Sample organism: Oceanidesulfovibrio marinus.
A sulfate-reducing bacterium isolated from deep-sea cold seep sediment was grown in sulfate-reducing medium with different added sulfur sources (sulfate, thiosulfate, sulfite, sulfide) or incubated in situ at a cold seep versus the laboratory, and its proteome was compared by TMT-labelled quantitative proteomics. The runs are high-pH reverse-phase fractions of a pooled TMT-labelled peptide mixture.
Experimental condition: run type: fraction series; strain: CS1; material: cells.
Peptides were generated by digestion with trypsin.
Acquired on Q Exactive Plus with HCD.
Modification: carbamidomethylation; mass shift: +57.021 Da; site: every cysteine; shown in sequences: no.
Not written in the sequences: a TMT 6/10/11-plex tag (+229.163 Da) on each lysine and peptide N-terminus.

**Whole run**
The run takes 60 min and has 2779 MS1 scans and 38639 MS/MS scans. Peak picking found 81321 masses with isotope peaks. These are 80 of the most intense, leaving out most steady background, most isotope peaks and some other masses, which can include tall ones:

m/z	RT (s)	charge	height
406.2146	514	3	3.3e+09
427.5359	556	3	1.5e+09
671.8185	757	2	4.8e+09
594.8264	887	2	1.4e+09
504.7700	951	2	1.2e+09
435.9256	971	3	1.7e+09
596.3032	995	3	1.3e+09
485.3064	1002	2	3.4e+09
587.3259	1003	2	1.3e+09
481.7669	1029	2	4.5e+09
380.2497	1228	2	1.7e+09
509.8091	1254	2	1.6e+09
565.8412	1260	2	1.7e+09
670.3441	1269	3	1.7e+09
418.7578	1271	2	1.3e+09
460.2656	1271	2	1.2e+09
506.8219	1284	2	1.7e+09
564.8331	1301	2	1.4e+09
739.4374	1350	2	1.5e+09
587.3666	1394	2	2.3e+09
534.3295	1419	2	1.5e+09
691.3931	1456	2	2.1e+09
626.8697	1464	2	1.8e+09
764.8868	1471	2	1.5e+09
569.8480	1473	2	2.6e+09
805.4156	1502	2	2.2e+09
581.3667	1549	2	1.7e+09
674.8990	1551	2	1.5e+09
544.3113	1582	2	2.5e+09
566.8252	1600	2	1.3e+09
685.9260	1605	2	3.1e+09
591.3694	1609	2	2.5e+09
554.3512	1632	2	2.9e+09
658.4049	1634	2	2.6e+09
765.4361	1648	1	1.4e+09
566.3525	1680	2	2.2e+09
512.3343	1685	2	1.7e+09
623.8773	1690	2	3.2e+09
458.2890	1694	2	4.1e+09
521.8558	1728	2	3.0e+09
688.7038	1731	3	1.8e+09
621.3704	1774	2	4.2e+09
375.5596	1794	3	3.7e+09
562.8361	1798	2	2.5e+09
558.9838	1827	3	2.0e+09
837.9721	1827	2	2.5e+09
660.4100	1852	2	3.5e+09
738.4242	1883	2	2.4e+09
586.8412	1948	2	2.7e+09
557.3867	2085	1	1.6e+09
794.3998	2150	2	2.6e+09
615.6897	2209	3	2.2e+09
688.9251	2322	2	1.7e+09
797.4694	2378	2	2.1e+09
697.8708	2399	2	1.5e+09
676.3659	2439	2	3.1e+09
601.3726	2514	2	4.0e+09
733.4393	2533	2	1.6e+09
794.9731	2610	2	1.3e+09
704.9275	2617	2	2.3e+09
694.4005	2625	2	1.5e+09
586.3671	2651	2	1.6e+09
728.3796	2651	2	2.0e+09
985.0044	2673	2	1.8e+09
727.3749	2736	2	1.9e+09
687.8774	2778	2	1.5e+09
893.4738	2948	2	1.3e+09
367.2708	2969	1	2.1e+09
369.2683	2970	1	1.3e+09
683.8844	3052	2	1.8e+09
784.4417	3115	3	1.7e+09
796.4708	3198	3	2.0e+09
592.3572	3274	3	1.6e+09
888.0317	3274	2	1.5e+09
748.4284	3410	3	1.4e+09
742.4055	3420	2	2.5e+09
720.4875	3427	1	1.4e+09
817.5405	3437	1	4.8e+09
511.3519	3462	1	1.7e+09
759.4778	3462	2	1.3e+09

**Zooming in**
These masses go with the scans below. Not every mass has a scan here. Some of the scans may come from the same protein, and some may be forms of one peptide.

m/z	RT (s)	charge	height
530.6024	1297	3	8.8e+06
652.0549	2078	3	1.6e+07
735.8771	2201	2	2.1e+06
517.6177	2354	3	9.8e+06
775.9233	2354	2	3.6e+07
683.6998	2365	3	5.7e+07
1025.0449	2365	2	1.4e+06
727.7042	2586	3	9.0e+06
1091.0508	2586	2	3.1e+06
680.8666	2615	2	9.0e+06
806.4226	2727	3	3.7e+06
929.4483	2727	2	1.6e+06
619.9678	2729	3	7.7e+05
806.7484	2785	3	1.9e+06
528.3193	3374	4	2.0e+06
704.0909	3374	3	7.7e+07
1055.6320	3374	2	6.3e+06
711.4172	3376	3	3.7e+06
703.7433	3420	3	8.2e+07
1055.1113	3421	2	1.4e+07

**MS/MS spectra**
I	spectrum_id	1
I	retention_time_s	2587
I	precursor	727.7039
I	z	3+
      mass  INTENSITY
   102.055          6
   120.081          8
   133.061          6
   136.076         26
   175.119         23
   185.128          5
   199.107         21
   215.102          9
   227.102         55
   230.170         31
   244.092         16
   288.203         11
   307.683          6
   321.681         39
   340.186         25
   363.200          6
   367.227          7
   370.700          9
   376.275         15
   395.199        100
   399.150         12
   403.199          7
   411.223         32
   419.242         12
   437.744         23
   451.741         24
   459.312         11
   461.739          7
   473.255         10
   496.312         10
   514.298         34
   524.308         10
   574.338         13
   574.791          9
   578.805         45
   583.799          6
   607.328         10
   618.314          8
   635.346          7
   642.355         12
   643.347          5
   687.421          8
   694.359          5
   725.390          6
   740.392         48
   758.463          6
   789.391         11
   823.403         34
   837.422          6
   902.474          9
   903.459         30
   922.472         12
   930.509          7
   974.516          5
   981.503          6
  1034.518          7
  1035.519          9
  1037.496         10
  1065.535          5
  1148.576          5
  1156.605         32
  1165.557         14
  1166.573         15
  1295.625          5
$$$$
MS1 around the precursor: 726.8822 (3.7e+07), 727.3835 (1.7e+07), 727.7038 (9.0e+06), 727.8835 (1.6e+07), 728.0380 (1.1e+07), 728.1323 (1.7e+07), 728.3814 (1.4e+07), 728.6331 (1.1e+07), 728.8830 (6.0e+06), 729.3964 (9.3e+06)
Peak identities:
740.392 y6
823.403 b5
514.298 y4
230.170 whole tag
903.459 y7
136.076 imm(Y)
340.186 int. PEI
175.119 y1
1165.557 b8
922.472 b6
288.203 y2
1037.496 b7
607.328 b3
370.700 y6++
120.081 imm(F)
102.055 imm(E)
694.359 b4
Proposed sequence: TFESEVDQIYPEPEIR (99%)

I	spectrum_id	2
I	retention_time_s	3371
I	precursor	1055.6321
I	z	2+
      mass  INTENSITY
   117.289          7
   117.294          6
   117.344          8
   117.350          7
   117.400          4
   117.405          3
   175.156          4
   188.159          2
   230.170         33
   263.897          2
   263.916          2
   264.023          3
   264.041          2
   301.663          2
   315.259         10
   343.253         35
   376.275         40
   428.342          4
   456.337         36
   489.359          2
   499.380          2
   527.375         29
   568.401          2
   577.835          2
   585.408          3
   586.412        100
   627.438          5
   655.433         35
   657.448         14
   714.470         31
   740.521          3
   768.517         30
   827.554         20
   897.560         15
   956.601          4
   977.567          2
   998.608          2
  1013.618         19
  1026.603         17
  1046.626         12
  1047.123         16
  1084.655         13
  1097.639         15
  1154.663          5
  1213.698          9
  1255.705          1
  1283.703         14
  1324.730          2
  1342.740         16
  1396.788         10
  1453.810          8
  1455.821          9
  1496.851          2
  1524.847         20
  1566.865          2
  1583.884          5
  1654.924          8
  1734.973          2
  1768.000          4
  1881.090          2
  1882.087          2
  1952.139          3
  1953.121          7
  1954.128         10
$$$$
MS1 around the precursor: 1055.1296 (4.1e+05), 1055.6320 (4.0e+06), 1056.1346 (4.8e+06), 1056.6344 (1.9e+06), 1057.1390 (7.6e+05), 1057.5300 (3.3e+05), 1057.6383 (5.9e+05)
Peak identities:
586.412 y3
376.275 y1
456.337 b2
343.253 b1
655.433 b4
230.170 whole tag
714.470 y5
768.517 b5
527.375 b3
827.554 y6
1524.847 b13
1013.618 y8
1026.603 b7
1047.123 p-NH3++
1342.740 y11
897.560 b6
1097.639 b8
1283.703 b10
657.448 y4
1084.655 y9
1046.626 p-H2O++
1396.788 b11
315.259 a1
1213.698 y10
1455.821 y12
1453.810 b12
1654.924 y14
1154.663 b9
1583.884 y13
627.438 a4
1768.000 y15
428.342 a2
956.601 y7
740.521 a5
1734.973 b15
499.380 a3
1324.730 y11-H2O
1566.865 y13-NH3
998.608 a7
489.359 y2
568.401 y3-H2O
1496.851 a13
1255.705 a10
Proposed sequence: LLAQIEEAGELGAPLK (99%)

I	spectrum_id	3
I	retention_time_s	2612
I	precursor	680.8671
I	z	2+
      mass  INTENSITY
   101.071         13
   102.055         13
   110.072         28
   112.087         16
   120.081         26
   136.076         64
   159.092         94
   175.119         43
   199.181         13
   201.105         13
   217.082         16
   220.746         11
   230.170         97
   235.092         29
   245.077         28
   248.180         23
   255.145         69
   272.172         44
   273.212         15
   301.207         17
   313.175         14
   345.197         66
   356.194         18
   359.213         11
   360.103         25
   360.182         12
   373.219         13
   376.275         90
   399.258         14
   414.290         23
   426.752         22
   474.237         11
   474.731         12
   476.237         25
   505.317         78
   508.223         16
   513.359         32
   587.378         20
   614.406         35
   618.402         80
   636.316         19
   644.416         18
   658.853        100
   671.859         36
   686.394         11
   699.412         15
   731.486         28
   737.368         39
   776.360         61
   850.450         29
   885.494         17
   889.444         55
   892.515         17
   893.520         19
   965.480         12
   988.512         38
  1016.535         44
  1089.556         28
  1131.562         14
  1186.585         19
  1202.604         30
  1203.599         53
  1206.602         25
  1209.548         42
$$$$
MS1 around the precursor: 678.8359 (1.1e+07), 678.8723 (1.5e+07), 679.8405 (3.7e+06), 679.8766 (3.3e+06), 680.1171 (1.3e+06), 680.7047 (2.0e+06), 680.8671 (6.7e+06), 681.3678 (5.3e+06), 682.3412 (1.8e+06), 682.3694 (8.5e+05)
Peak identities:
230.170 whole tag
159.092 imm(W)
255.145 y2-NH3
345.197 b1
776.360 b4
889.444 b5
1016.535 y8
272.172 y2
175.119 y1
988.512 b6
671.859 p-H2O++
1089.556 b7
476.237 b2
356.194 y3-NH3
885.494 y7
112.087 imm(R-NH3)
699.412 y6
373.219 y3
Proposed sequence: DMWNLVTPR (99%)
Probable second peptide in the scan: EYNTLDEDVILEK, charge 3, m/z 680.37; its peaks: y1 376.275, y2 505.317, y3 618.402, b3 636.316, y4 731.486, b4 737.368, b5 850.450, b6 965.480, b8 1209.548

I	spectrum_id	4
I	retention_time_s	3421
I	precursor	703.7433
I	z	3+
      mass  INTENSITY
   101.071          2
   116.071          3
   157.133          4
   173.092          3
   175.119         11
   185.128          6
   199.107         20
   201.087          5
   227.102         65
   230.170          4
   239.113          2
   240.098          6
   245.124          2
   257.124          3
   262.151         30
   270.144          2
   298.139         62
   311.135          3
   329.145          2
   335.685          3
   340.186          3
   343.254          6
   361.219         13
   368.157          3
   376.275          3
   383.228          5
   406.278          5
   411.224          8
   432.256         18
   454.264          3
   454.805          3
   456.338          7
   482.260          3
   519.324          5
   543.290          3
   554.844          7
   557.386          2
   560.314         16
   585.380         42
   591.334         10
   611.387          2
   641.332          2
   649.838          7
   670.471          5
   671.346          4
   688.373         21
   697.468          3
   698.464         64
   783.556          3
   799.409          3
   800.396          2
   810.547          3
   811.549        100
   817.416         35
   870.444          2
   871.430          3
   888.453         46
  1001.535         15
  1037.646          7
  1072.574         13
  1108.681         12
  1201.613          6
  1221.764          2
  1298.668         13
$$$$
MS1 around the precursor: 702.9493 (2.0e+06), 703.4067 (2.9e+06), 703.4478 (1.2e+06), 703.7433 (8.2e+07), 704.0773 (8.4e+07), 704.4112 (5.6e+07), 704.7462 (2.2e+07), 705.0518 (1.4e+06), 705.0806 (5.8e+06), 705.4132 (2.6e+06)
Peak identities:
811.549 b5
227.102 int. PE
698.464 b4
298.139 int. PEA
888.453 y8
585.380 b3
817.416 y7
262.151 y2
688.373 y6
199.107 int. PE-CO
432.256 y4
560.314 y5
1001.535 y9
1072.574 y10
361.219 y3
1298.668 y12
1108.681 b8
175.119 y1
411.224 int. LPEA
1037.646 b7
649.838 y12++
456.338 b2
343.254 b1
185.128 int. AL
1201.613 y11
201.087 int. EA
670.471 a4
157.133 int. AL-CO
230.170 whole tag
671.346 y6-NH3
257.124 int. QQ
783.556 a5
871.430 y8-NH3
799.409 y7-H2O
482.260 int. PEALA
311.135 int. AEQ-H2O
543.290 y5-NH3
340.186 int. LPE
335.685 y6-H2O++
173.092 int. EA-CO
245.124 y2-NH3
101.071 imm(Q)
557.386 a3
329.145 int. AEQ
870.444 y8-H2O
1221.764 b9
800.396 y7-NH3
Proposed sequence: LLEILPEALAEQQAVSR (99%)

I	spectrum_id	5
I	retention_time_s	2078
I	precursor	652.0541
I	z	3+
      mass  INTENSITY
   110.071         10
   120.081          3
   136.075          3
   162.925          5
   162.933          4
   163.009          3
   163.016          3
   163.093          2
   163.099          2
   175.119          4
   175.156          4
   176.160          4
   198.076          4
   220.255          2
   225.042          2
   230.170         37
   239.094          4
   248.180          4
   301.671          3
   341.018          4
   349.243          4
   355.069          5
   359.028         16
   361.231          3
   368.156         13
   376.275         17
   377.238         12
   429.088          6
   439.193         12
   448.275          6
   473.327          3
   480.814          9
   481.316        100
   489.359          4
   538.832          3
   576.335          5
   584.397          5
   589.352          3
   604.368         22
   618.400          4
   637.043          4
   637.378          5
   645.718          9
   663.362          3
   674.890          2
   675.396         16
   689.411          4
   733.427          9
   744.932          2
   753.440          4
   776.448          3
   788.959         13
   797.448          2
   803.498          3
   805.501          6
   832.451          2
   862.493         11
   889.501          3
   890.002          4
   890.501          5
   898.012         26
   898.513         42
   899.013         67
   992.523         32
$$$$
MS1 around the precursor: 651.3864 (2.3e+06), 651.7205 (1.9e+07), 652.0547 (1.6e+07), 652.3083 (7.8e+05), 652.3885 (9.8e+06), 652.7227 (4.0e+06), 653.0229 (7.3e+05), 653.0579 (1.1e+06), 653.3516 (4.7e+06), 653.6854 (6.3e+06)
Peak identities:
481.316 y4++
230.170 whole tag
992.523 b7
604.368 y3
376.275 y1
675.396 b8++
788.959 y10++
377.238 b1
645.718 p-H2O+++
448.275 b2
637.378 y7-NH3++
576.335 b3
689.411 y8++
349.243 a1
753.440 y9++
589.352 y6++
663.362 b4
538.832 y5++
776.448 b5
120.081 imm(F)
744.932 y9-NH3++
Proposed sequence: FAQSLTDKPMK via the M+1 peak (99%)

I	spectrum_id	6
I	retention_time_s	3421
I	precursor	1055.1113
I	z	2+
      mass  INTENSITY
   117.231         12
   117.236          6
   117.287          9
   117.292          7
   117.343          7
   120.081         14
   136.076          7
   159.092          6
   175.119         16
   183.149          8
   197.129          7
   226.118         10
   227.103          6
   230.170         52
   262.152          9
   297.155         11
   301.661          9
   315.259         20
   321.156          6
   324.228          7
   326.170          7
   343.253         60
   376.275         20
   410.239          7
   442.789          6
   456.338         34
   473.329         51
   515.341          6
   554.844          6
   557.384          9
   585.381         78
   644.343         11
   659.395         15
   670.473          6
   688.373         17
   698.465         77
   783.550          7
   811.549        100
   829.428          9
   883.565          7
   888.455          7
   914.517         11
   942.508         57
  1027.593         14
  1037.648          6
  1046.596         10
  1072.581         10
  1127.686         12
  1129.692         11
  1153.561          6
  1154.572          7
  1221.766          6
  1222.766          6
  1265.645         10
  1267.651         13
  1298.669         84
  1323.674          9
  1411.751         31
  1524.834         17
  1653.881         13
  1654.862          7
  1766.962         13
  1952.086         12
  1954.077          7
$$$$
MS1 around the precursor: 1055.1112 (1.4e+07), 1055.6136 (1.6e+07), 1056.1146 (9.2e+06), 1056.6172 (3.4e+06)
Same neutral mass as scan 4, in a different charge state and at about the same time. Recurring here: scan 4's b7, b9, y1, y2, y6, y8, y10 and y12.
Peak identities:
811.549 b5
1298.669 y12
585.381 b3
698.465 b4
343.253 b1
230.170 whole tag
456.338 b2
1411.751 y13
315.259 a1
688.373 y6
1524.834 y14
175.119 y1
1766.962 y16
1653.881 y15
1072.581 y10
1046.596 p-NH3++
262.152 y2
557.384 a3
783.550 a5
888.455 y8
324.228 int. ILP
1037.648 b7
1222.766 b9 isotope
1221.766 b9
670.473 a4
227.103 int. PE
Proposed sequence: LLEILPEALAEQQAVSR (99%)

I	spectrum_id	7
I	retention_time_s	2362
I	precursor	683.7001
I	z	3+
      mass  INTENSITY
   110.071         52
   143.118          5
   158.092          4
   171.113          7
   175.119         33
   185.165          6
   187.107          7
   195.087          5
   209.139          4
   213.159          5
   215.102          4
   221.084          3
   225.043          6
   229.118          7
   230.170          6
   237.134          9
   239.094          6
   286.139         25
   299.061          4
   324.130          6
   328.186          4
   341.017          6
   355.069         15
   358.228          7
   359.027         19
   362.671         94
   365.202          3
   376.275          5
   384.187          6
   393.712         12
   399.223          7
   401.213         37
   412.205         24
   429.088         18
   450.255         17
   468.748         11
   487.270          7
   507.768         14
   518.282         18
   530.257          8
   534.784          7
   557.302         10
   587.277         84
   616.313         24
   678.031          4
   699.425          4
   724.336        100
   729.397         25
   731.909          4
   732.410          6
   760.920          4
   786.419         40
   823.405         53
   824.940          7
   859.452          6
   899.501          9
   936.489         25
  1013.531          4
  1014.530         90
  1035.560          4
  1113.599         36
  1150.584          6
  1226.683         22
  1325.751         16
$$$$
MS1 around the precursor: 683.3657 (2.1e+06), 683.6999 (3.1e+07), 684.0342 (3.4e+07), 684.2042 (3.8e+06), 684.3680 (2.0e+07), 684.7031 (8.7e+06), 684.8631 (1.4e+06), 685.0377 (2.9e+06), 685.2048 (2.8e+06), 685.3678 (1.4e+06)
Peak identities:
724.336 y6
362.671 y6++
1014.530 b7
587.277 y5
823.405 y7
110.071 imm(H)
786.419 b5
401.213 y3
1113.599 b8
175.119 y1
729.397 b4
936.489 y8
286.139 int. GLD
616.313 b3
412.205 y7++
1226.683 b9
518.282 y9++
1325.751 b10
468.748 y8++
899.501 b6
237.134 int. VH
530.257 y4
187.107 int. DV-CO
171.113 int. LG
229.118 int. LD
487.270 b2
399.223 int. LGLD
358.228 b1
824.940 b13++
732.410 b11++ isotope
185.165 int. VL-CO
324.130 int. HGE
1150.584 y10
230.170 whole tag
384.187 y3-NH3
213.159 int. VL
195.087 int. HG
143.118 int. LG-CO
1035.560 y9
209.139 int. VH-CO
328.186 int. LDV
731.909 b11++
215.102 int. DV
158.092 y1-NH3
Proposed sequence: QEELGLDVLVHGEPER (99%)

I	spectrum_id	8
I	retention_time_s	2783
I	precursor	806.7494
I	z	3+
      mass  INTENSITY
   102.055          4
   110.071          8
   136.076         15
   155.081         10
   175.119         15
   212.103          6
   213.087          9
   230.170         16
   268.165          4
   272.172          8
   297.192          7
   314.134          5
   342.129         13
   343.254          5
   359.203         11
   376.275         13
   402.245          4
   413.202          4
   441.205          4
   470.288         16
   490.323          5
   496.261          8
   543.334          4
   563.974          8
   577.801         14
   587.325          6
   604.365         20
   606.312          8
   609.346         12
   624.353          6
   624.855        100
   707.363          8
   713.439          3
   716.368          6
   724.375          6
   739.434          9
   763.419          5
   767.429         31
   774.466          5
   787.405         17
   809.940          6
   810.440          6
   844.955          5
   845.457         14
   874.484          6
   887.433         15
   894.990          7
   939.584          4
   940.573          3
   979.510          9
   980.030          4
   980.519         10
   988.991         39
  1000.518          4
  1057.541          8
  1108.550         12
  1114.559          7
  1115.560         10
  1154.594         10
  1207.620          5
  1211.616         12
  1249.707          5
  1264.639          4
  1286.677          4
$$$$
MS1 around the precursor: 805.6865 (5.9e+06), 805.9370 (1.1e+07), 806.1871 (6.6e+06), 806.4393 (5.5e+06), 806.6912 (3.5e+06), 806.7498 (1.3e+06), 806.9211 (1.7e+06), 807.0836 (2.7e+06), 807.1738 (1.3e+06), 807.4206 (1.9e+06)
Peak identities:
767.429 b4
604.365 b3
230.170 whole tag
136.076 imm(Y)
887.433 y7
175.119 y1
577.801 y10++
342.129 int. PN[Deamidated]E
1108.550 b7
1211.616 y11
609.346 y5
359.203 y3
1154.594 y10
980.519 b6 isotope
739.434 a4
979.510 b6
606.312 y11++
496.261 y4
1057.541 y9
110.071 imm(H)
272.172 y2
724.375 y6
212.103 int. GPG
1207.620 b8
343.254 b1
490.323 b2
1264.639 b9
1000.518 y8
102.055 imm(E)
268.165 int. PGI
Proposed sequence: LFNYPN[Deamidated]EVGPGIYDIHSPR (98%)

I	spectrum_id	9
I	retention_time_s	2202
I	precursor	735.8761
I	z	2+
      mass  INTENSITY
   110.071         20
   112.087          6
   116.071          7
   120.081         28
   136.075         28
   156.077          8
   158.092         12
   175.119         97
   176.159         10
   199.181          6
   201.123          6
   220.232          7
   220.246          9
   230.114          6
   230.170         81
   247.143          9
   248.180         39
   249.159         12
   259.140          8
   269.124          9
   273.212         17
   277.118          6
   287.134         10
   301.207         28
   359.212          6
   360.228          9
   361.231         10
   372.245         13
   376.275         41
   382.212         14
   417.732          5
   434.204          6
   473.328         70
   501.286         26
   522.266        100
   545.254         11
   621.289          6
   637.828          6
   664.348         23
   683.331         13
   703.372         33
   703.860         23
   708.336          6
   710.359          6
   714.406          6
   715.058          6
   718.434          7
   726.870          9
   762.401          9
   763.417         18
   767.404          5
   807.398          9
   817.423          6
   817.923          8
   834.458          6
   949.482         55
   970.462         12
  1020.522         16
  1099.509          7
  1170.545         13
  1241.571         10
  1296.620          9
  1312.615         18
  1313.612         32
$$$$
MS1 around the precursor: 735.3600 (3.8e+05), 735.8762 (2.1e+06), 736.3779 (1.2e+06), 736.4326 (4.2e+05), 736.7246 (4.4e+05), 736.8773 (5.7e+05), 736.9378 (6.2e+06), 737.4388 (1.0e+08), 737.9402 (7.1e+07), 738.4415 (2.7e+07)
Peak identities:
522.266 y4
175.119 y1
230.170 whole tag
949.482 b7
301.207 b1
136.075 imm(Y)
120.081 imm(F)
501.286 b3
664.348 b4
763.417 b5
273.212 a1
1020.522 b8
1170.545 y10
372.245 b2
158.092 y1-NH3
970.462 y8
287.134 y2-NH3
1296.620 b10
807.398 y7
726.870 p-H2O++
1099.509 y9
434.204 y3-NH3
834.458 b6
112.087 imm(R-NH3)
708.336 y6
277.118 int. FE
Proposed sequence: AAEYVADAFER (99%)

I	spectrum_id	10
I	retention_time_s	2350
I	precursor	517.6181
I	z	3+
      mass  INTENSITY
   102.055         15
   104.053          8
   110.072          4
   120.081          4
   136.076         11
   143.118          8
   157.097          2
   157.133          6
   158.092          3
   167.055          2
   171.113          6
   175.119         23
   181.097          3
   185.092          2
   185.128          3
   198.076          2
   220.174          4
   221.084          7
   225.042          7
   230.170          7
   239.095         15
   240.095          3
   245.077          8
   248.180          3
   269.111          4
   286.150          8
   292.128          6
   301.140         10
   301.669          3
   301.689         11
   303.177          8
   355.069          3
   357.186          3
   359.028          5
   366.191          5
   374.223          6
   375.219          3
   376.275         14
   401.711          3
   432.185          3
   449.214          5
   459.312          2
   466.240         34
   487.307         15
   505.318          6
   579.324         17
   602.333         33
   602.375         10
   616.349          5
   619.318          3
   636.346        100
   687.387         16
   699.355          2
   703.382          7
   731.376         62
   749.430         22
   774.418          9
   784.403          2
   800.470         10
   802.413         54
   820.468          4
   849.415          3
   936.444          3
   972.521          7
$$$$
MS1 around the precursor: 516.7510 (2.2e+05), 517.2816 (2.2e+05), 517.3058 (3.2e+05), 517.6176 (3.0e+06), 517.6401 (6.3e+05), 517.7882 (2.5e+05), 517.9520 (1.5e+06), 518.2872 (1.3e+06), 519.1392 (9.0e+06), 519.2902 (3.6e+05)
Peak identities:
636.346 y5
731.376 b5
802.413 b6
466.240 y3
602.333 b4
175.119 y1
749.430 y6
579.324 y4
102.055 imm(E)
487.307 b3
136.076 imm(Y)
774.418 a6
245.077 int. DE
303.177 y2
286.150 y2-NH3
143.118 int. LG-CO
972.521 b8
703.382 a5
230.170 whole tag
374.223 b2
292.128 int. YQ
171.113 int. LG
157.133 int. AL-CO
449.214 y3-NH3
820.468 y7
375.219 y6++
158.092 y1-NH3
619.318 y5-NH3
185.128 int. AL
459.312 a3
784.403 b6-H2O
Proposed sequence: GSLDEALGLYQR (99%)

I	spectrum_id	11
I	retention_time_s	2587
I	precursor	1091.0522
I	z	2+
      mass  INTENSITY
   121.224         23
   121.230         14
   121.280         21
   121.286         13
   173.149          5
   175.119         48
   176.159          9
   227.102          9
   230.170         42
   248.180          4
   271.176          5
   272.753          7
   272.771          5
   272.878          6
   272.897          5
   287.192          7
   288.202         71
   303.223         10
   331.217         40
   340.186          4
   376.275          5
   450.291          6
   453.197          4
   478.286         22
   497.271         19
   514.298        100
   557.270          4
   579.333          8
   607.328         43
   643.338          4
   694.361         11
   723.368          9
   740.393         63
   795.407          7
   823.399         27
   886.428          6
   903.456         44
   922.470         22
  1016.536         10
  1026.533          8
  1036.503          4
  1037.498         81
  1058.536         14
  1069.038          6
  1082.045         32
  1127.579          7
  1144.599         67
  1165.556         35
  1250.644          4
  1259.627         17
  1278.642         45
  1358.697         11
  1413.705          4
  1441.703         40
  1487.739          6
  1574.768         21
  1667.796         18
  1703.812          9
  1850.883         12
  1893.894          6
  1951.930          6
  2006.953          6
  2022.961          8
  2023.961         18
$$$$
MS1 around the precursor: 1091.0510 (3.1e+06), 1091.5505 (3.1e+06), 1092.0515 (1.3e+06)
Same neutral mass as scan 1, in a different charge state and at about the same time. Shared peaks include scan 1's b6, b7, b8, y1, y2, y4, y6 and y7.
Peak identities:
514.298 y4
1037.498 b7
288.202 y2
1144.599 y9
740.393 y6
175.119 y1
1278.642 b9
903.456 y7
607.328 b3
230.170 whole tag
1441.703 b10
331.217 b1
1165.556 b8
1082.045 p-H2O++
823.399 b5
478.286 b2
922.470 b6
1574.768 y13
497.271 y4-NH3
1667.796 b12
1259.627 y10
1850.883 y15
1358.697 y11
694.361 b4
1016.536 y8
303.223 a1
227.102 int. PE
1703.812 y14
723.368 y6-NH3
579.333 a3
795.407 a5
1127.579 y9-NH3
1893.894 b14
886.428 y7-NH3
450.291 a2
1487.739 y12
271.176 y2-NH3
340.186 int. PEI
1250.644 a9
453.197 int. PEPE
1413.705 a10
643.338 y5
Proposed sequence: TFESEVDQIYPEPEIR (99%)

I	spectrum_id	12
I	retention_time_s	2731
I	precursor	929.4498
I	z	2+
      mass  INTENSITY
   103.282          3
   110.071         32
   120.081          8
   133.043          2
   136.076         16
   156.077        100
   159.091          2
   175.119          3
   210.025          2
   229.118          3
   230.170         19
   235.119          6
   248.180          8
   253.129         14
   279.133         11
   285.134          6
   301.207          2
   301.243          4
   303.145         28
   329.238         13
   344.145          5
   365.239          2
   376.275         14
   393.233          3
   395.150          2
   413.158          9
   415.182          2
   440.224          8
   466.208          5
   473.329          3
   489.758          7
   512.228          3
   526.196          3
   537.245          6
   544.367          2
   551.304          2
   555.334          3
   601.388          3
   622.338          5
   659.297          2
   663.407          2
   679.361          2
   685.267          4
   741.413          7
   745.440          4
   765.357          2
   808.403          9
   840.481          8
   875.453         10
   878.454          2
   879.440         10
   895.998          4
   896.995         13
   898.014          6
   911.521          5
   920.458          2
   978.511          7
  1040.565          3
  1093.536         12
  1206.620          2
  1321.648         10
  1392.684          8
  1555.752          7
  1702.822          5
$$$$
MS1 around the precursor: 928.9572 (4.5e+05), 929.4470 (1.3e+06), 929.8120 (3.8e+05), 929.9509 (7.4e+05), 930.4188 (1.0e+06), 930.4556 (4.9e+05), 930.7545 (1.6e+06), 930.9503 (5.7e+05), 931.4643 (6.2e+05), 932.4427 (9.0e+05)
Peak identities:
156.077 y1
110.071 imm(H)
303.145 y2
230.170 whole tag
136.076 imm(Y)
1093.536 b9
879.440 b7
1321.648 b11
808.403 b6
1392.684 b12
120.081 imm(F)
978.511 b8
1555.752 b13
285.134 y2-H2O
537.245 y4
1702.822 b14
466.208 y3
344.145 int. DLD
622.338 b4
229.118 int. DL
393.233 b1
551.304 b3
679.361 b5
1206.620 b10
415.182 int. EAVD
365.239 a1
765.357 y6
Proposed sequence: YGTAGEAVDLDAYFH (99%)

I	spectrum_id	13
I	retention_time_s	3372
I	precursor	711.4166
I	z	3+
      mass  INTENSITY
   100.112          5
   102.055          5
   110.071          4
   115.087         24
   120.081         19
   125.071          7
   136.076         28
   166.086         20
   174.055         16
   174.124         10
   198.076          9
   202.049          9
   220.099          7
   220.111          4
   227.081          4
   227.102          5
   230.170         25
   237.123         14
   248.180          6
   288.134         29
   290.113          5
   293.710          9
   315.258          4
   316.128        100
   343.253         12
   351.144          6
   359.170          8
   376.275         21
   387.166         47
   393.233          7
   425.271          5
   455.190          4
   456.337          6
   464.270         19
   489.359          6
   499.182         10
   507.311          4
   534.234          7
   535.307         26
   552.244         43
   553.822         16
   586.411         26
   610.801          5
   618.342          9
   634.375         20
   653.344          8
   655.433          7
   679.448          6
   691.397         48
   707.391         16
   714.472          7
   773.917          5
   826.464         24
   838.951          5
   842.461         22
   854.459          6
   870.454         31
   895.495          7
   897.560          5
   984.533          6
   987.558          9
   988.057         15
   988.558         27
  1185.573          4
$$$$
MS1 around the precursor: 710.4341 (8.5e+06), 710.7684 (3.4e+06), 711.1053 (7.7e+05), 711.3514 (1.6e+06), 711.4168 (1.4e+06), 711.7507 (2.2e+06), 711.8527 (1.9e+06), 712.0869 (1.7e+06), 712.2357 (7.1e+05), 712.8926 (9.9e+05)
Peak identities:
586.411 y3
230.170 whole tag
376.275 y1
553.822 y9++
343.253 b1
293.710 y3++
618.342 y10++
895.495 y15++
655.433 b4
714.472 y5
489.359 y2
456.337 b2
102.055 imm(E)
838.951 y14++
897.560 b6
315.258 a1
Proposed sequence: LLAQIEEAGELGAPLK with a sodium ion in place of a proton (+21.982 Da); the site is not settled (40%)

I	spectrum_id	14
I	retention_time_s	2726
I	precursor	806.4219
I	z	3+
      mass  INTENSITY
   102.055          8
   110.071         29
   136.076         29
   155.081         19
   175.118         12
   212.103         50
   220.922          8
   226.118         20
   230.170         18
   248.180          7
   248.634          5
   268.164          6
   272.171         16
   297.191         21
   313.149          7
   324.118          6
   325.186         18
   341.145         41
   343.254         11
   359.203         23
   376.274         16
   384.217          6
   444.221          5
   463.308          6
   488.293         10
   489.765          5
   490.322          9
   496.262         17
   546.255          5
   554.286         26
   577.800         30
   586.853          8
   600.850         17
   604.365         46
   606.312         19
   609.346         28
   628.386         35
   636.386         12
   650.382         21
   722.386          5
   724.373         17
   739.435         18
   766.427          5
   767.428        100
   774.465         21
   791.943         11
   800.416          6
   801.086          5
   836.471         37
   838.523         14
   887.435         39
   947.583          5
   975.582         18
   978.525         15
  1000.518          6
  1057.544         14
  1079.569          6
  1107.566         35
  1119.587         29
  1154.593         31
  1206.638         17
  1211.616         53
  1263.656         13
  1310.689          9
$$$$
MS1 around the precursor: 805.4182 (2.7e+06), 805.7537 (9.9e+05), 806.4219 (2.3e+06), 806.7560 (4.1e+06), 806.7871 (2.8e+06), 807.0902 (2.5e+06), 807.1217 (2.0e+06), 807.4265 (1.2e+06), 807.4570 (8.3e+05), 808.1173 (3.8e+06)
Against scan 8, this peptide measures about 0.98 Da lighter. Recurring here: scan 8's y6, y7, y8, y9, y10, y10++, y11 and y11++. Shifted by that mass: scan 8's b6 to 978.525, b7 to 1107.566, b8 to 1206.638, b9 to 1263.656.
Peak identities:
767.428 b4
1211.616 y11
212.103 int. PN
604.365 b3
341.145 int. PNE
887.435 y7
1107.566 b7
1154.593 y10
577.800 y10++
110.071 imm(H)
136.076 imm(Y)
609.346 y5
359.203 y3
155.081 int. GP
606.312 y11++
230.170 whole tag
325.186 int. GPGI
739.435 a4
496.262 y4
724.373 y6
1206.638 b8
272.171 y2
978.525 b6
1057.544 y9
1263.656 b9
175.118 y1
343.254 b1
490.322 b2
1310.689 y12
102.055 imm(E)
268.164 int. PGI
800.416 p-H2O+++
1000.518 y8
1079.569 a7
444.221 y7++
248.634 y4++
546.255 int. PGIYD
Proposed sequence: LFNYPNEVGPGIYDIHSPR (99%)
Probable second peptide in the scan: LLGDPIHPQVPADPEFSK, charge 3, m/z 806.79; its peaks: y1 376.274, y2 463.308, b4 628.386, y5 836.471, b6 838.523, b7 975.582, y8 1119.587

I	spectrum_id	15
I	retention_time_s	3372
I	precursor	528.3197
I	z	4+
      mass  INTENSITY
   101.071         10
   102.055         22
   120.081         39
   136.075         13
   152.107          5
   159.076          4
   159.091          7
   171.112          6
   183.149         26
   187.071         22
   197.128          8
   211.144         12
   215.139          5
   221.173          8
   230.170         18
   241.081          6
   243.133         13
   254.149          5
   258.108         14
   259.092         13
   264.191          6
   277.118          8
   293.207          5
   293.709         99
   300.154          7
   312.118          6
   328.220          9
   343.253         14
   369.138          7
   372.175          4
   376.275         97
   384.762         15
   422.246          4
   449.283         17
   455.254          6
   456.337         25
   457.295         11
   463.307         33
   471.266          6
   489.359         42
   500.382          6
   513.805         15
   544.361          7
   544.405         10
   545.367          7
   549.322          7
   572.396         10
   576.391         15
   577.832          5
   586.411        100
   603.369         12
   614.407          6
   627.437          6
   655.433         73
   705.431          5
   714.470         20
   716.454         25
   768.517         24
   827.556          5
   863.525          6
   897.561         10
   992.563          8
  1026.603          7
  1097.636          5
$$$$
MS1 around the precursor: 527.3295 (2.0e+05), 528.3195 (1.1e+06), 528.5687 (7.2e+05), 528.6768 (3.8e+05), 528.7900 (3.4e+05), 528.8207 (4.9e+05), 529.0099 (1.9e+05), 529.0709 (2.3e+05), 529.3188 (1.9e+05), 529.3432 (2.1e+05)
Same neutral mass as scan 2, at another charge and at about the same time. Recurring here: that scan's b6, b7, b8, y1, y2, y3, y5 and y6.
Peak identities:
586.411 y3
293.709 y3++
376.275 y1
655.433 b4
489.359 y2
183.149 int. PL-CO
456.337 b2
768.517 b5
187.071 int. GE
102.055 imm(E)
714.470 y5
230.170 whole tag
258.108 int. EAG
343.253 b1
243.133 int. IE
259.092 int. EE
211.144 int. PL
101.071 imm(Q)
897.561 b6
1026.603 b7
300.154 int. GEL
241.081 int. EE-H2O
171.112 int. LG
627.437 a4
827.556 y6
215.139 int. IE-CO
1097.636 b8
372.175 int. IEE
159.076 int. GE-CO
Proposed sequence: LLAQIEEAGELGAPLK (99%)

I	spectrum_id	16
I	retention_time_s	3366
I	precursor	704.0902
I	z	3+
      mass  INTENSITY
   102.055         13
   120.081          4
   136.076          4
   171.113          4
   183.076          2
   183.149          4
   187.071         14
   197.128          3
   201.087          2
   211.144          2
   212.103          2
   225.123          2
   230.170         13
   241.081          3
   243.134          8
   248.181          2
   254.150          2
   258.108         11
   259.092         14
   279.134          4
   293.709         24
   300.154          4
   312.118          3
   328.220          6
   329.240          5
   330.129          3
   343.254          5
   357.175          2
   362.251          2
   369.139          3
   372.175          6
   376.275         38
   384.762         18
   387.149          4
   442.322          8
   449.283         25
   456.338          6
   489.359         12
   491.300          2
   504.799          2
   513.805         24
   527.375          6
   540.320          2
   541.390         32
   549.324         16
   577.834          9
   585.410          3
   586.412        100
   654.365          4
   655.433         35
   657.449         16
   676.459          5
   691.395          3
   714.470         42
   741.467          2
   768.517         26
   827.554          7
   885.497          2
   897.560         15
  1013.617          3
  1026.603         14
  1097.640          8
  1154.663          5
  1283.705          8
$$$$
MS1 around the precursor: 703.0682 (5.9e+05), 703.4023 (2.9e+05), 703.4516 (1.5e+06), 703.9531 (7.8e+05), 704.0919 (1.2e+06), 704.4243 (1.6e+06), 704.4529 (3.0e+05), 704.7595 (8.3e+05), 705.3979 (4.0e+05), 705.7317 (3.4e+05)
Same neutral mass as scan 2, at another charge and at about the same time. Shared peaks include that scan's b10, y1, y2, y3, y4, y5, y6 and y8.
Peak identities:
586.412 y3
714.470 y5
376.275 y1
655.433 b4
768.517 b5
293.709 y3++
657.449 y4
897.560 b6
1026.603 b7
187.071 int. GE
259.092 int. EE
230.170 whole tag
102.055 imm(E)
489.359 y2
258.108 int. EAG
1097.640 b8
243.134 int. IE
1283.705 b10
827.554 y6
527.375 b3
456.338 b2
372.175 int. IEE
343.254 b1
1154.663 b9
387.149 int. EEAG
183.149 int. PL-CO
171.113 int. LG
300.154 int. GEL
241.081 int. EE-H2O
330.129 int. EEA
312.118 int. EEA-H2O
1013.617 y8
201.087 int. EA
357.175 int. GELG
211.144 int. PL
225.123 int. IE-H2O
183.076 int. EA-H2O
Proposed sequence: LLAQIEEAGELGAPLK (99%)

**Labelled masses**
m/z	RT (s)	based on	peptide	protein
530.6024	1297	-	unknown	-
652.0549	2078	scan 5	FAQSLTDKPMK via the M+1 peak	metE
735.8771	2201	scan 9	AAEYVADAFER	FtsX-like permease family protein (A0ABX6NA86)
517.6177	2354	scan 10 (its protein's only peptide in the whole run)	GSLDEALGLYQR	Tetratricopeptide repeat protein (A0A6P1Z9R1) (rests on one peptide)
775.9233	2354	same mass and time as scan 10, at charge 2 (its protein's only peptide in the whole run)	GSLDEALGLYQR	Tetratricopeptide repeat protein (A0A6P1Z9R1) (rests on one peptide)
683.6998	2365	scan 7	QEELGLDVLVHGEPER	metE
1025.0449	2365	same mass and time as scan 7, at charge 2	QEELGLDVLVHGEPER	metE
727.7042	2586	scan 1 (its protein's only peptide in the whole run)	TFESEVDQIYPEPEIR	Efflux transporter periplasmic adaptor subunit (A0A6P1ZLI0) (rests on one peptide)
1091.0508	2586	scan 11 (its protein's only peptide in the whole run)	TFESEVDQIYPEPEIR	Efflux transporter periplasmic adaptor subunit (A0A6P1ZLI0) (rests on one peptide)
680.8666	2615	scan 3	DMWNLVTPR	FtsX-like permease family protein (A0ABX6NA86)
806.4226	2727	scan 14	LFNYPNEVGPGIYDIHSPR	metE
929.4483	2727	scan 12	YGTAGEAVDLDAYFH	metE
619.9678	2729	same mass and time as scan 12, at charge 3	YGTAGEAVDLDAYFH	metE
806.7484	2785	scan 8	LFNYPN[Deamidated]EVGPGIYDIHSPR	metE
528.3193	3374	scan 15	LLAQIEEAGELGAPLK	metE
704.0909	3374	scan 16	LLAQIEEAGELGAPLK	metE
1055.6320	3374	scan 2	LLAQIEEAGELGAPLK	metE
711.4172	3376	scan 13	LLAQIEEAGELGAPLK with a sodium ion in place of a proton (+21.982 Da) (unlocalised) (only a guess)	metE, if the peptide is right
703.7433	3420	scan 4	LLEILPEALAEQQAVSR	FtsX-like permease family protein (A0ABX6NA86)
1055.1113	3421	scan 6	LLEILPEALAEQQAVSR	FtsX-like permease family protein (A0ABX6NA86)

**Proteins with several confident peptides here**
- Scans 2, 5, 7, 8, 12, 14, 15 and 16: 5 peptides of 5-methyltetrahydropteroyltriglutamate--homocysteine methyltransferase (metE, A0ABX6NJU3). These scans cover residues 82-96, 137-152, 478-493, 545-555 and 685-703 of its 762 residues. Scan 13 may belong here too.
- Scans 3, 4, 6 and 9: 3 peptides of FtsX-like permease family protein (E8L03_00580, A0ABX6NA86). These scans cover residues 54-64, 438-454 and 837-845 of its 1636 residues.